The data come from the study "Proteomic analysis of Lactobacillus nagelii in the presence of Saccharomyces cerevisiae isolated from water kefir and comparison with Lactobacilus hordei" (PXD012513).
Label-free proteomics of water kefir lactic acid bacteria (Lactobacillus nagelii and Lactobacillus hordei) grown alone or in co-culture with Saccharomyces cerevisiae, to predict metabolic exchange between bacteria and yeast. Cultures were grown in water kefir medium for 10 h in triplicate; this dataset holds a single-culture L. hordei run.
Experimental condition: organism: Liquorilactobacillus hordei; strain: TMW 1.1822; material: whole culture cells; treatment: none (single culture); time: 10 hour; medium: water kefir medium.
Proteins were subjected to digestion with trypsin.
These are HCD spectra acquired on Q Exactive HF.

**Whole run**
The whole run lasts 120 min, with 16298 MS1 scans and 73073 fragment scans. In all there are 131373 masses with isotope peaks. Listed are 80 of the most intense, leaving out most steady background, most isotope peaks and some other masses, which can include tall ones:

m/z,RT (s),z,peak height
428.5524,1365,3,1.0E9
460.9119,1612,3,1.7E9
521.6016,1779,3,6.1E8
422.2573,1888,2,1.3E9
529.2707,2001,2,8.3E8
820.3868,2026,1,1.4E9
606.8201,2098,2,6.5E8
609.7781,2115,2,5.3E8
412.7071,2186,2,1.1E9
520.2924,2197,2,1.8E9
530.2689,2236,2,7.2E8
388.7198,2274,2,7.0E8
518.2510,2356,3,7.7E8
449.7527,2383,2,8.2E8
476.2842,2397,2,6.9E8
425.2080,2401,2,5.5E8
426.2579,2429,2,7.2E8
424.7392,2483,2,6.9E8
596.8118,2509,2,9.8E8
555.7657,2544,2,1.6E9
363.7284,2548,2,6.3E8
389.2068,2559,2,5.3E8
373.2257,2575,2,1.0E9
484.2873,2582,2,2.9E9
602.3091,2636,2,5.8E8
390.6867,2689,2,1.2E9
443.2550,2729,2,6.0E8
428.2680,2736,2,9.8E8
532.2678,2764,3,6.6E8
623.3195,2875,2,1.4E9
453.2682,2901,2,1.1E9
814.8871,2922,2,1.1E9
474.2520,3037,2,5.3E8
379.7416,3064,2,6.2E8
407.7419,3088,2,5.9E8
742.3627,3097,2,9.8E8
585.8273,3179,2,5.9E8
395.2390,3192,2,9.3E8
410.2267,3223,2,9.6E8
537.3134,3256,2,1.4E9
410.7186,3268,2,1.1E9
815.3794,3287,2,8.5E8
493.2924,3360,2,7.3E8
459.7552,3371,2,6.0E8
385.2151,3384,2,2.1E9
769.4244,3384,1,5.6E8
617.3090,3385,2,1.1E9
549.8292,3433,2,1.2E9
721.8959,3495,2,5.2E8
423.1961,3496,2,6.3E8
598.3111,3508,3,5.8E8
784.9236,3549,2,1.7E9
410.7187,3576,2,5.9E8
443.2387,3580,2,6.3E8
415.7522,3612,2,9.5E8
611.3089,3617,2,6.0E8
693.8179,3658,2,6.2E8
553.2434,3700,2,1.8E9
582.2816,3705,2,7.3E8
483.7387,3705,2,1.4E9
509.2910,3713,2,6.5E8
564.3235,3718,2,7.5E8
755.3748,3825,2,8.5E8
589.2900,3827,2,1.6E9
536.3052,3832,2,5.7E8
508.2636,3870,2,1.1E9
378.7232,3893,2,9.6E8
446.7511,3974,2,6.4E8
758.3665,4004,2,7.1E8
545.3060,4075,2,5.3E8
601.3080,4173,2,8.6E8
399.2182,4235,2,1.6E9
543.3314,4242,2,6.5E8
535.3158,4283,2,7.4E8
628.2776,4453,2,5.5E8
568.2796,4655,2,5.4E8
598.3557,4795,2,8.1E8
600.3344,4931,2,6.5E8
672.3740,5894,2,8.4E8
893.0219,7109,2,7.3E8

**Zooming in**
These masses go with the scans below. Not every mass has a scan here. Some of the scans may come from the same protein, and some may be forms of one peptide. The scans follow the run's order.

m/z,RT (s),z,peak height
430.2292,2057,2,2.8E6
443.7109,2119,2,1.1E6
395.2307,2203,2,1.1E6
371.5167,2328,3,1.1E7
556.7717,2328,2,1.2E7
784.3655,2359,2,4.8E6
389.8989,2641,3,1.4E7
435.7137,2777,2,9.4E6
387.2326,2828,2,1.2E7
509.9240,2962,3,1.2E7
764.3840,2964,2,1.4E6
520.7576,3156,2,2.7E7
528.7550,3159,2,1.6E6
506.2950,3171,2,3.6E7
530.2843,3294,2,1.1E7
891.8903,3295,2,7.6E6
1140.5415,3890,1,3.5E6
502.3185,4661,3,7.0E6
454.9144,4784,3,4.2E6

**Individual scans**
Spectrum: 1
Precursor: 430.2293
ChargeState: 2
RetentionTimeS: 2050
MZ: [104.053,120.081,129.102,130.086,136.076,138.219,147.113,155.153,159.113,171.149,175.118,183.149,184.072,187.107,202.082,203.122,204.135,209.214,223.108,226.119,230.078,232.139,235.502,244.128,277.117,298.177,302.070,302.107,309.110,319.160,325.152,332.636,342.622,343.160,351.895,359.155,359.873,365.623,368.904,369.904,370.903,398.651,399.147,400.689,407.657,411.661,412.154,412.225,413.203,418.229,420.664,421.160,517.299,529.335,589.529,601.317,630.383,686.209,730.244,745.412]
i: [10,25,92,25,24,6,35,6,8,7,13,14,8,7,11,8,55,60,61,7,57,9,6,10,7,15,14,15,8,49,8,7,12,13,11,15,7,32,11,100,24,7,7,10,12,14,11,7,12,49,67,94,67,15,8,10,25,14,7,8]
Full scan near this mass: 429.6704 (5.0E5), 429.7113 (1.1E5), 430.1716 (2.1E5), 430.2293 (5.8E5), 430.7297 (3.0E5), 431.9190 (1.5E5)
Match: NDIVVDGK
Assignment confidence: very high
Close rivals: none found
Interpreted peaks:
147.113 y1
204.135 y2
319.160 y3
418.229 y4
517.299 y5
630.383 y6
745.412 y7
230.078 b2
343.160 b3
129.102 y1-H2O
130.086 y1-NH3
187.107 y2-NH3
325.152 b3-H2O
202.082 a2

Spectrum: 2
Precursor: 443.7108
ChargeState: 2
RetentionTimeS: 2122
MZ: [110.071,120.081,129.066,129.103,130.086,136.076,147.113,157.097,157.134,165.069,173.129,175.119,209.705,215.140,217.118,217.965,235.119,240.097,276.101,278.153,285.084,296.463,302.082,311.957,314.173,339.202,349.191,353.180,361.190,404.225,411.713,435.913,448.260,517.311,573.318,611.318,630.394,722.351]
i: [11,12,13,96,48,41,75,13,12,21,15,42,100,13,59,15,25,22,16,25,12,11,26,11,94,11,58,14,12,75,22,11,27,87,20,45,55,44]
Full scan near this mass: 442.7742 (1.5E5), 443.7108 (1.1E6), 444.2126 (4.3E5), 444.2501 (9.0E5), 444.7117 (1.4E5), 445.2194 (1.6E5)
Match: M(+15.99)QYVAMK
Assignment confidence: very high
Close rivals: none found
Interpreted peaks:
147.113 y1
278.153 y2
349.191 y3
448.260 y4
611.318 y5
276.101 b2
129.103 y1-H2O
130.086 y1-NH3
722.351 y6-NH3
411.713 precursor-CH4SO^2
136.076 imm. Y

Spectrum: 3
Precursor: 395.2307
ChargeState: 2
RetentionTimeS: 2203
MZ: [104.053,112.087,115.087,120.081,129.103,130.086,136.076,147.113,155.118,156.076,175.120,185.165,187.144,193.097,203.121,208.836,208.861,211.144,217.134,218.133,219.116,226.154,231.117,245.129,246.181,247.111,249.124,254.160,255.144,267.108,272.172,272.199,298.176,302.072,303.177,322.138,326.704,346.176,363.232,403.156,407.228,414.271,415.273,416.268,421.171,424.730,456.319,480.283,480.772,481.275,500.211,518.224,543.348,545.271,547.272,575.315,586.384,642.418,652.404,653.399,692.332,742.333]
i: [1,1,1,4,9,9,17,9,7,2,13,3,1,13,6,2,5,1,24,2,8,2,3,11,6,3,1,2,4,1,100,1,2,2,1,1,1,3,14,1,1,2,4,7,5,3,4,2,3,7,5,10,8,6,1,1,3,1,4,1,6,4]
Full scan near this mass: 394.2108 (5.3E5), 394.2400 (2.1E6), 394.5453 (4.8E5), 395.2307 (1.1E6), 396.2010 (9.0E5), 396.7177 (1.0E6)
Match: M(+15.99)VSPIVK
Assignment confidence: high
Close rivals: none found
Interpreted peaks:
147.113 y1
246.181 y2
456.319 y4
543.348 y5
642.418 y6
247.111 b2
129.103 y1-H2O
130.086 y1-NH3
480.283 b5-CH4SO
219.116 a2
363.232 precursor-CH4SO^2
104.053 imm. M

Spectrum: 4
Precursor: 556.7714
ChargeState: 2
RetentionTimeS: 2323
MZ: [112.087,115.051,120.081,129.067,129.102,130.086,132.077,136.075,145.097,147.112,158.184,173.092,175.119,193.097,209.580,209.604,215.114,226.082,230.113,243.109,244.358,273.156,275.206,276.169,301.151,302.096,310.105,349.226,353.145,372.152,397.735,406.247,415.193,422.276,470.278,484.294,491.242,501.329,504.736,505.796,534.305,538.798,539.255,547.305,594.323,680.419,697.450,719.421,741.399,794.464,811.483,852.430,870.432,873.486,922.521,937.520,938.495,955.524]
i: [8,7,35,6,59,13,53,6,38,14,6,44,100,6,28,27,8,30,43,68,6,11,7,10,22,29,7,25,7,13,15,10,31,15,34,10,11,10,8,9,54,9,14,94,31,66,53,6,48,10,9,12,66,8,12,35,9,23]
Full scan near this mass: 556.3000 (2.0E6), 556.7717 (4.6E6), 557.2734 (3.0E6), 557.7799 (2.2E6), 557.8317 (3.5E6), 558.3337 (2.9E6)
Match: NQEFGDFKK
Assignment confidence: very high
Close rivals: none found
Interpreted peaks:
147.112 y1
275.206 y2
422.276 y3
594.323 y5
741.399 y6
870.432 y7
243.109 b2
372.152 b3
129.102 y1-H2O
130.086 y1-NH3
852.430 y7-H2O
491.242 y8-NH3^2
226.082 b2-NH3
215.114 a2
120.081 imm. F

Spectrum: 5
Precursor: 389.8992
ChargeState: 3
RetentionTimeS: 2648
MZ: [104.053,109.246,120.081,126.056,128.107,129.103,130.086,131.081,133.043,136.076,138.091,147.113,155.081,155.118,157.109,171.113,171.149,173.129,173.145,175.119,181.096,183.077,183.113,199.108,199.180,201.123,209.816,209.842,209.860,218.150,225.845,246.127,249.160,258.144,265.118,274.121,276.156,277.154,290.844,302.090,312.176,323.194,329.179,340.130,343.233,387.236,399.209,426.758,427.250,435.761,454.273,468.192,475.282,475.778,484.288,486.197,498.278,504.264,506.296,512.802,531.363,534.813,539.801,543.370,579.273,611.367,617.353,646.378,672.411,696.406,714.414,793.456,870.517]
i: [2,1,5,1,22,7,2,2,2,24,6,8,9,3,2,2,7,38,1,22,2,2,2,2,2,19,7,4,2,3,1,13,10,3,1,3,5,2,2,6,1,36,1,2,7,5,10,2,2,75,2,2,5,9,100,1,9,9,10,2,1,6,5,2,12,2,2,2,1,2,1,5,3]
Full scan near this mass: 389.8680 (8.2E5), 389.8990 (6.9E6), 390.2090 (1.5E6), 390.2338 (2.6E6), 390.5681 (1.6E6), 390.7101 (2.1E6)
Match: VTPPTEIVRR
Assignment confidence: very high
Close rivals: none found
Interpreted peaks:
175.119 y1
543.370 y4
672.411 y5
387.236 y6^2
870.517 y7
435.761 y7^2
290.844 y7^3
484.288 y8^2
323.194 y8^3
534.813 y9^2
201.123 b2
157.109 y1-H2O
426.758 y7-H2O^2
427.250 y7-NH3^2
475.282 y8-H2O^2
475.778 y8-NH3^2
183.113 b2-H2O
173.129 a2
171.113 int TP-CO
181.096 int TP-H2O
199.108 int TP
696.406 int PTEIVR

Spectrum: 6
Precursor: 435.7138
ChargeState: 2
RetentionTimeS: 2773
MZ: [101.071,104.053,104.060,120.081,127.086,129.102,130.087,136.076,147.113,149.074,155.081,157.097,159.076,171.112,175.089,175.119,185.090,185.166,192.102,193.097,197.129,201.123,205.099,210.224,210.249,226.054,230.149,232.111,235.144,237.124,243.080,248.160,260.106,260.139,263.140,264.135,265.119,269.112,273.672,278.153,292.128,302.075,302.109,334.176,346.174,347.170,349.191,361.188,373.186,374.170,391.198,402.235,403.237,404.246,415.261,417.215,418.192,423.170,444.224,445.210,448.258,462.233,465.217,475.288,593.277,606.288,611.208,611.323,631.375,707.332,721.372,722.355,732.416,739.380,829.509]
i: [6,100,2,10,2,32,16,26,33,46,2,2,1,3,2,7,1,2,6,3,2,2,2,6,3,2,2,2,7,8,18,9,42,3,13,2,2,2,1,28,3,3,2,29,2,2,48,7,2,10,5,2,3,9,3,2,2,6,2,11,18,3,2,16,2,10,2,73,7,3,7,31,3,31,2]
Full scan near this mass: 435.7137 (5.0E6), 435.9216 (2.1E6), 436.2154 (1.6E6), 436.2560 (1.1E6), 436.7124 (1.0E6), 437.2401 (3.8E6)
Compared with scan 2, this peptide measures about 15.99 Da lighter. Recurring here: scan 2's y1, y2, y3, y4 and y5. Moved by the same mass: scan 2's b2 to 260.106.
Match: MQYVAMK
Assignment confidence: very high
Close rivals: none found
Interpreted peaks:
147.113 y1
278.153 y2
349.191 y3
448.258 y4
611.323 y5
739.380 y6
260.106 b2
423.170 b3
593.277 b5
129.102 y1-H2O
130.087 y1-NH3
722.355 y6-NH3
243.080 b2-NH3
232.111 a2
171.112 int VA
235.144 int YV-CO
263.140 int YV
264.135 int QY-CO
292.128 int QY
334.176 int YVA
391.198 int QYV
462.233 int QYVA
465.217 int YVAM
101.071 imm. Q
104.053 imm. M
136.076 imm. Y

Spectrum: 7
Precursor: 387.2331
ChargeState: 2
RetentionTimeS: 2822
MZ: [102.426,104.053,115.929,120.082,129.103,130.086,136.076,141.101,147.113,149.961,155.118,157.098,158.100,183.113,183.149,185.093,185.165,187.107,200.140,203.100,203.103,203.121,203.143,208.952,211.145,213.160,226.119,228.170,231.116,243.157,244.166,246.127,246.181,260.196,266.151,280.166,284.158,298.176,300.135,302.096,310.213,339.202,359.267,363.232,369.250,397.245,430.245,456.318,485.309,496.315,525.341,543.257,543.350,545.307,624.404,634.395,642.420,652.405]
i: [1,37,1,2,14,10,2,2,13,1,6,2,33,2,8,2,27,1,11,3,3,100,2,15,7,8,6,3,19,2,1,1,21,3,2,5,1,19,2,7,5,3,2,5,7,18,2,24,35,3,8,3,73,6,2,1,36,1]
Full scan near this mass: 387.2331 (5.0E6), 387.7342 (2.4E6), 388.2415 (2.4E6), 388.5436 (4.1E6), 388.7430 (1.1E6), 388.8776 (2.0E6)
Relative to scan 3, this peptide measures about 16.00 Da lighter. Shared peaks include scan 3's y1, y2, y4, y5 and y6. Shifted by that mass: scan 3's b2 to 231.116.
Match: MVSPIVK
Assignment confidence: very high
Close rivals: none found
Interpreted peaks:
147.113 y1
246.181 y2
359.267 y3
456.318 y4
543.350 y5
642.420 y6
231.116 b2
129.103 y1-H2O
130.086 y1-NH3
228.170 y2-H2O
525.341 y5-H2O
624.404 y6-H2O
300.135 b3-H2O
203.121 a2
157.098 int SP-CO
183.149 int PI-CO
185.093 int SP
185.165 int IV-CO
187.107 int VS
211.145 int PI
213.160 int IV
266.151 int VSP-H2O
280.166 int SPI-H2O
284.158 int VSP
298.176 int SPI
310.213 int PIV
397.245 int VSPI
104.053 imm. M

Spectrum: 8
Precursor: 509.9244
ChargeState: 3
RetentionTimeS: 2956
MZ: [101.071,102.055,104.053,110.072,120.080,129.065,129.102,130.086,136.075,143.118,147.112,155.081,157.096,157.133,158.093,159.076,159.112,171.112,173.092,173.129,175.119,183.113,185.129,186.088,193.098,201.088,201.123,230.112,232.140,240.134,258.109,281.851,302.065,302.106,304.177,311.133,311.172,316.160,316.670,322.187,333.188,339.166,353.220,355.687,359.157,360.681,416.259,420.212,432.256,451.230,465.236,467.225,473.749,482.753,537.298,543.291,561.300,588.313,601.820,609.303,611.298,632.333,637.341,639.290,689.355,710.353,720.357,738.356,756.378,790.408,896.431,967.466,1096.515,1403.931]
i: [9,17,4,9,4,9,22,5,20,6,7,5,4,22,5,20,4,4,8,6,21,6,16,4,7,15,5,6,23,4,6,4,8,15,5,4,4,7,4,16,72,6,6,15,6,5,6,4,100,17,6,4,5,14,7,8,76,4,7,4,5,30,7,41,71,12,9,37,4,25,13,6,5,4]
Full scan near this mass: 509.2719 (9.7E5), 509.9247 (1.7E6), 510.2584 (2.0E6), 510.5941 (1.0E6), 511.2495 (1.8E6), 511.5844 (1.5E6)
Match: ALHEMGVTGAEVTGR
Assignment confidence: very high
Close rivals: none found
Interpreted peaks:
175.119 y1
232.140 y2
333.188 y3
432.256 y4
561.300 y5
632.333 y6
316.670 y6^2
689.355 y7
790.408 y8
473.749 y10^2
185.129 b2
322.187 b3
451.230 b4
639.290 b6
738.356 b7
420.212 b8^2
896.431 b9
967.466 b10
1096.515 b11
158.093 y1-NH3
316.160 y3-NH3
543.291 y5-H2O
465.236 y10-NH3^2
304.177 b3-H2O
720.357 b7-H2O
360.681 b7-H2O^2
157.133 a2
611.298 a6
101.071 int GA-CO
129.065 int GA
129.102 int GV-CO
157.096 int GV
159.076 int TG
173.092 int AE-CO
173.129 int VT-CO
183.113 int VT-H2O
201.088 int AE
201.123 int VT
230.112 int TGA
258.109 int GAE
359.157 int TGAE
102.055 imm. E
104.053 imm. M
110.072 imm. H

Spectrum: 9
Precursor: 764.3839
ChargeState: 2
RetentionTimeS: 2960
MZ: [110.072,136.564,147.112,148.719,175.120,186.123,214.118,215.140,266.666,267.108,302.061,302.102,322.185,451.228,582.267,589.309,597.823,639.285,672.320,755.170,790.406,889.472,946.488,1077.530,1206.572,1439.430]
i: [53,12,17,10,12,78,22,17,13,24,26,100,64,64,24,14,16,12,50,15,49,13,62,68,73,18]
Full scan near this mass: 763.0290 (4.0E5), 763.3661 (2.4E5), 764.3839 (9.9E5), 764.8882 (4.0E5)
The same neutral mass as scan 8, in a different charge state and at about the same time. Shared peaks include that scan's b3, b4, b6, y1 and y8.
Match: ALHEMGVTGAEVTGR
Assignment confidence: very high
Close rivals: none found
Interpreted peaks:
175.120 y1
790.406 y8
889.472 y9
946.488 y10
1077.530 y11
1206.572 y12
672.320 y13^2
322.185 b3
451.228 b4
582.267 b5
639.285 b6
267.108 int HE
110.072 imm. H

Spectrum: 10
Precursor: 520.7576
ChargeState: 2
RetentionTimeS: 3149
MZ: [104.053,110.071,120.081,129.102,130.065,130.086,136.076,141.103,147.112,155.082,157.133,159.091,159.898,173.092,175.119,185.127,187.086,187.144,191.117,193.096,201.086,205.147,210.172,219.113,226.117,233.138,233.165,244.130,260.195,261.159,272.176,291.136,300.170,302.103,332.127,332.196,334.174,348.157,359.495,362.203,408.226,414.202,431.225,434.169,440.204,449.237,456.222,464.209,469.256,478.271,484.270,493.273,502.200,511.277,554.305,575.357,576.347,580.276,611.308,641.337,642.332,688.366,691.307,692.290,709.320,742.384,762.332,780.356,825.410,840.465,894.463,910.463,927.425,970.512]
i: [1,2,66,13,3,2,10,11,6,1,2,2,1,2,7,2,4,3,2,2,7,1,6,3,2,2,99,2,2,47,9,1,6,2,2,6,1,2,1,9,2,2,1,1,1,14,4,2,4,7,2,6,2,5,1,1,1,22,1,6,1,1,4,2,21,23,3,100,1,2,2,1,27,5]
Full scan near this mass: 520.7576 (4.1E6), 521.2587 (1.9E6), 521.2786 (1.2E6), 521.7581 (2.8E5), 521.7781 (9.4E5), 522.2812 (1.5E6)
Match: LFAEMSTNK
Assignment confidence: very high
Close rivals: none found
Interpreted peaks:
147.112 y1
362.203 y3
449.237 y4
580.276 y5
709.320 y6
927.425 y8
464.209 y8^2
261.159 b2
332.196 b3
780.356 b7
129.102 y1-H2O
130.086 y1-NH3
244.130 y2-NH3
431.225 y4-H2O
691.307 y6-H2O
692.290 y6-NH3
762.332 y7-H2O
233.165 a2
173.092 int AE-CO
191.117 int FA-CO
201.086 int AE
219.113 int FA
332.127 int AEM
348.157 int FAE
434.169 int MSTN
104.053 imm. M
120.081 imm. F

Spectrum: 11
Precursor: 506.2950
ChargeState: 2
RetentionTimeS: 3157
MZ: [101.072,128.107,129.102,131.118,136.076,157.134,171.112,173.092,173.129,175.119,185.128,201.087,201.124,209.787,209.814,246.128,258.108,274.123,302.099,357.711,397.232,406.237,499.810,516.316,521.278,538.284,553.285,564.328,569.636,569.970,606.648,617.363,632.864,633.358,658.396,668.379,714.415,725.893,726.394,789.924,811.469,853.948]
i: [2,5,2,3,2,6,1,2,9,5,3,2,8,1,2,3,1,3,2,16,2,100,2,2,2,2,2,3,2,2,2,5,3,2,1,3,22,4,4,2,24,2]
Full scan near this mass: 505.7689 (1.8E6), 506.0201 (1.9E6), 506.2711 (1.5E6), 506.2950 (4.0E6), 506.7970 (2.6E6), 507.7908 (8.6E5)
Relative to scan 5, this peptide measures about 156.10 Da lighter. Recurring here: that scan's b2 and y1. Moved by the same mass, divided by the ion's charge: scan 5's y5 to 516.316 (y4 here), y7 to 714.415 (y6 here), y7^2 to 357.711 (y6^2 here), y8^2 to 406.237 (y7^2 here).
Match: VTPPTEIVR
Assignment confidence: very high
Close rivals: none found
Interpreted peaks:
175.119 y1
516.316 y4
617.363 y5
714.415 y6
357.711 y6^2
811.469 y7
406.237 y7^2
201.124 b2
397.232 y7-H2O^2
173.129 a2
538.284 int PPTEI

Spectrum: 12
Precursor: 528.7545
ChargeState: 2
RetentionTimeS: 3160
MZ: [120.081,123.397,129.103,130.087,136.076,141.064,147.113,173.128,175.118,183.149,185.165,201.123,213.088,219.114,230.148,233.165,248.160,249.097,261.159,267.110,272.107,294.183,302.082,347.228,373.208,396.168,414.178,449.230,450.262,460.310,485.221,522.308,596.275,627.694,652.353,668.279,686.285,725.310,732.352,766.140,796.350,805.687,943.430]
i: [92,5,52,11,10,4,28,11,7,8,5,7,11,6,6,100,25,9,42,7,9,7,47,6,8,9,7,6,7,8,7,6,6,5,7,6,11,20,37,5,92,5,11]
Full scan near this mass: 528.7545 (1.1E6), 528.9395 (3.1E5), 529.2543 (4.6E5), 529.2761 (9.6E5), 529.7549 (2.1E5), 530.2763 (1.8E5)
Against scan 10, the neutral mass is about 15.99 Da heavier. Shared peaks include scan 10's b2, y1 and y4. Shifted by that mass: that scan's b7 to 796.350, y5 to 596.275, y6 to 725.310, y8 to 943.430.
Match: LFAEM(+15.99)STNK
Assignment confidence: very high
Close rivals: none found
Interpreted peaks:
147.113 y1
449.230 y4
596.275 y5
725.310 y6
943.430 y8
261.159 b2
796.350 b7
129.103 y1-H2O
130.087 y1-NH3
732.352 y7-CH4SO
233.165 a2
219.114 int FA
120.081 imm. F

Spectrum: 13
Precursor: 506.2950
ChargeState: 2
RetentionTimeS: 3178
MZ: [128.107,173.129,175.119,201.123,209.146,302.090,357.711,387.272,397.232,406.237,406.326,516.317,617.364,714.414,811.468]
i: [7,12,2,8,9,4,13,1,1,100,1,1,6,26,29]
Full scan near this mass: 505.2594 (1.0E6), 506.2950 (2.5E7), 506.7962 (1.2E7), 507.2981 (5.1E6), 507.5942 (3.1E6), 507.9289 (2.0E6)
Same precursor as scan 11 and at about the same time. Recurring here: scan 11's b2, y1, y4, y5, y6, y6^2, y7 and y7^2.
Match: VTPPTEIVR
Assignment confidence: very high
Close rivals: none found
Interpreted peaks:
175.119 y1
387.272 y3
516.317 y4
617.364 y5
714.414 y6
357.711 y6^2
811.468 y7
406.237 y7^2
201.123 b2
397.232 y7-H2O^2
173.129 a2

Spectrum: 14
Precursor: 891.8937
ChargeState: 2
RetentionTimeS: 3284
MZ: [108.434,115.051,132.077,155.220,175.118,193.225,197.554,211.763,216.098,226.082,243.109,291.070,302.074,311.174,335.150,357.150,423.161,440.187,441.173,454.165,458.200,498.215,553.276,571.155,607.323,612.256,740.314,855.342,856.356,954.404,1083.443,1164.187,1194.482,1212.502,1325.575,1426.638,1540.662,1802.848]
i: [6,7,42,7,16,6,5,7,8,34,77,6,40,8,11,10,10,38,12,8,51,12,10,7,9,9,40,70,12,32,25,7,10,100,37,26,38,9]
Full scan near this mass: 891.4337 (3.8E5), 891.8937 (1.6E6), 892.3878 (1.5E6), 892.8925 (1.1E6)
Match: NQNTIEEVDQNYC(+57.02)R
Assignment confidence: high
Close rivals: none found
Interpreted peaks:
175.118 y1
335.150 y2
498.215 y3
612.256 y4
740.314 y5
855.342 y6
954.404 y7
1083.443 y8
1212.502 y9
1325.575 y10
1426.638 y11
1540.662 y12
243.109 b2
357.150 b3
458.200 b4
1194.482 y9-H2O
226.082 b2-NH3
440.187 b4-H2O
441.173 b4-NH3
553.276 b5-H2O
216.098 int NT

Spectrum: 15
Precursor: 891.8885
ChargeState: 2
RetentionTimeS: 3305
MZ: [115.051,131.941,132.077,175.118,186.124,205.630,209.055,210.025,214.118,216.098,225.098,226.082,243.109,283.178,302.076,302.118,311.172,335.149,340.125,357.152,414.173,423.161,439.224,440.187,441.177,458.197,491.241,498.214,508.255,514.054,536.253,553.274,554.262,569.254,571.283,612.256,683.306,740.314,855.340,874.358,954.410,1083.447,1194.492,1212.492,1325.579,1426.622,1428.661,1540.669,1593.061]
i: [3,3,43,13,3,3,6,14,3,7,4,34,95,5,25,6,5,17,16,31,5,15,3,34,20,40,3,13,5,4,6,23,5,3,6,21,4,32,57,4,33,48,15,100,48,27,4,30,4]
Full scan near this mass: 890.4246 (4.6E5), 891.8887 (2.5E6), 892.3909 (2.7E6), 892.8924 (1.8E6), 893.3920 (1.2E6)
The same precursor as scan 14 and at about the same time. Recurring here: scan 14's y5, y6, y7, y8, y9, y10, y11 and y12.
Match: NQNTIEEVDQNYC(+57.02)R
Assignment confidence: very high
Close rivals: none found
Interpreted peaks:
175.118 y1
335.149 y2
498.214 y3
612.256 y4
740.314 y5
855.340 y6
954.410 y7
1083.447 y8
1212.492 y9
1325.579 y10
1426.622 y11
1540.669 y12
243.109 b2
357.152 b3
458.197 b4
571.283 b5
1194.492 y9-H2O
225.098 b2-H2O
226.082 b2-NH3
340.125 b3-NH3
440.187 b4-H2O
553.274 b5-H2O
554.262 b5-NH3
216.098 int NT

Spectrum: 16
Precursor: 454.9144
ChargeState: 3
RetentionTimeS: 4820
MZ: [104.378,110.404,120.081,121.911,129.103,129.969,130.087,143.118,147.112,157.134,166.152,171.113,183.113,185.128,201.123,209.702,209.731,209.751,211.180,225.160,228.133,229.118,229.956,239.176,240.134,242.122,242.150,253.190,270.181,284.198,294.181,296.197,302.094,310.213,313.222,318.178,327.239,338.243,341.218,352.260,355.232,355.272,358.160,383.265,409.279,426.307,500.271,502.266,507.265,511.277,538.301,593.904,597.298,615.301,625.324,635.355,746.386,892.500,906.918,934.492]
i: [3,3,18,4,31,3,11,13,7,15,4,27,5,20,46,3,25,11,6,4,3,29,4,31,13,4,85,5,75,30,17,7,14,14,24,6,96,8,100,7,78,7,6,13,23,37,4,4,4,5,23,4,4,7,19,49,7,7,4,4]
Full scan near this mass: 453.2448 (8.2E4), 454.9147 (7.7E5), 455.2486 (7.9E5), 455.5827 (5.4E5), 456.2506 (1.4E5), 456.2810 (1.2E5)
Match: IDIEKEPPFFK
Assignment confidence: very high
Close rivals: none found
Interpreted peaks:
147.112 y1
294.181 y2
538.301 y4
635.355 y5
318.178 y5^2
892.500 y7
625.324 y10^2
229.118 b2
129.103 y1-H2O
130.087 y1-NH3
746.386 y6-H2O
502.266 y8-H2O^2
201.123 a2
358.160 int DIE
500.271 int IEKE
120.081 imm. F

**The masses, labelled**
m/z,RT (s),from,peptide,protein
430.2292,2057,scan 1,NDIVVDGK,lipoate--protein ligase (A0A3S6QR19)
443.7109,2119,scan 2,M(+15.99)QYVAMK,lipoate--protein ligase (A0A3S6QR19)
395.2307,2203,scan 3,M(+15.99)VSPIVK,lipoate--protein ligase (A0A3S6QR19)
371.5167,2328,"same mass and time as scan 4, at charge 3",NQEFGDFKK,lipoate--protein ligase (A0A3S6QR19)
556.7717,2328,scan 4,NQEFGDFKK,lipoate--protein ligase (A0A3S6QR19)
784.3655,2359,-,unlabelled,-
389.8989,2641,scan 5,VTPPTEIVRR,Peptide ABC transporter ATP-binding protein (A0A3S6QMV0)
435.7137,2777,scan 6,MQYVAMK,lipoate--protein ligase (A0A3S6QR19)
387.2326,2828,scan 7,MVSPIVK,lipoate--protein ligase (A0A3S6QR19)
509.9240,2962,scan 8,ALHEMGVTGAEVTGR,lipoate--protein ligase (A0A3S6QR19)
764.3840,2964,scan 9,ALHEMGVTGAEVTGR,lipoate--protein ligase (A0A3S6QR19)
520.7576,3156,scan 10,LFAEMSTNK,Peptide ABC transporter ATP-binding protein (A0A3S6QMV0)
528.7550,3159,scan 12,LFAEM(+15.99)STNK,Peptide ABC transporter ATP-binding protein (A0A3S6QMV0)
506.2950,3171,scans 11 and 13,VTPPTEIVR,Peptide ABC transporter ATP-binding protein (A0A3S6QMV0)
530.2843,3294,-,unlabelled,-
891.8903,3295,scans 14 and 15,NQNTIEEVDQNYC(+57.02)R,lipoate--protein ligase (A0A3S6QR19)
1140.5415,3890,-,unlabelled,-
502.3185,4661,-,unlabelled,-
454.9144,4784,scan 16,IDIEKEPPFFK,Peptide ABC transporter ATP-binding protein (A0A3S6QMV0)

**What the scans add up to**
- Scans 1, 2, 3, 4, 6, 7, 8, 9, 14 and 15: 6 peptides of lipoate--protein ligase (BSQ49_00285, A0A3S6QR19, Liquorilactobacillus hordei). These scans cover residues 1-7, 46-59 and 92-130 of its 337 residues.
- Scans 5, 10, 11, 12, 13 and 16: 4 peptides of Peptide ABC transporter ATP-binding protein (BSQ49_01075, A0A3S6QMV0, Liquorilactobacillus hordei). These scans cover residues 296-306, 325-334 and 337-345 of its 349 residues.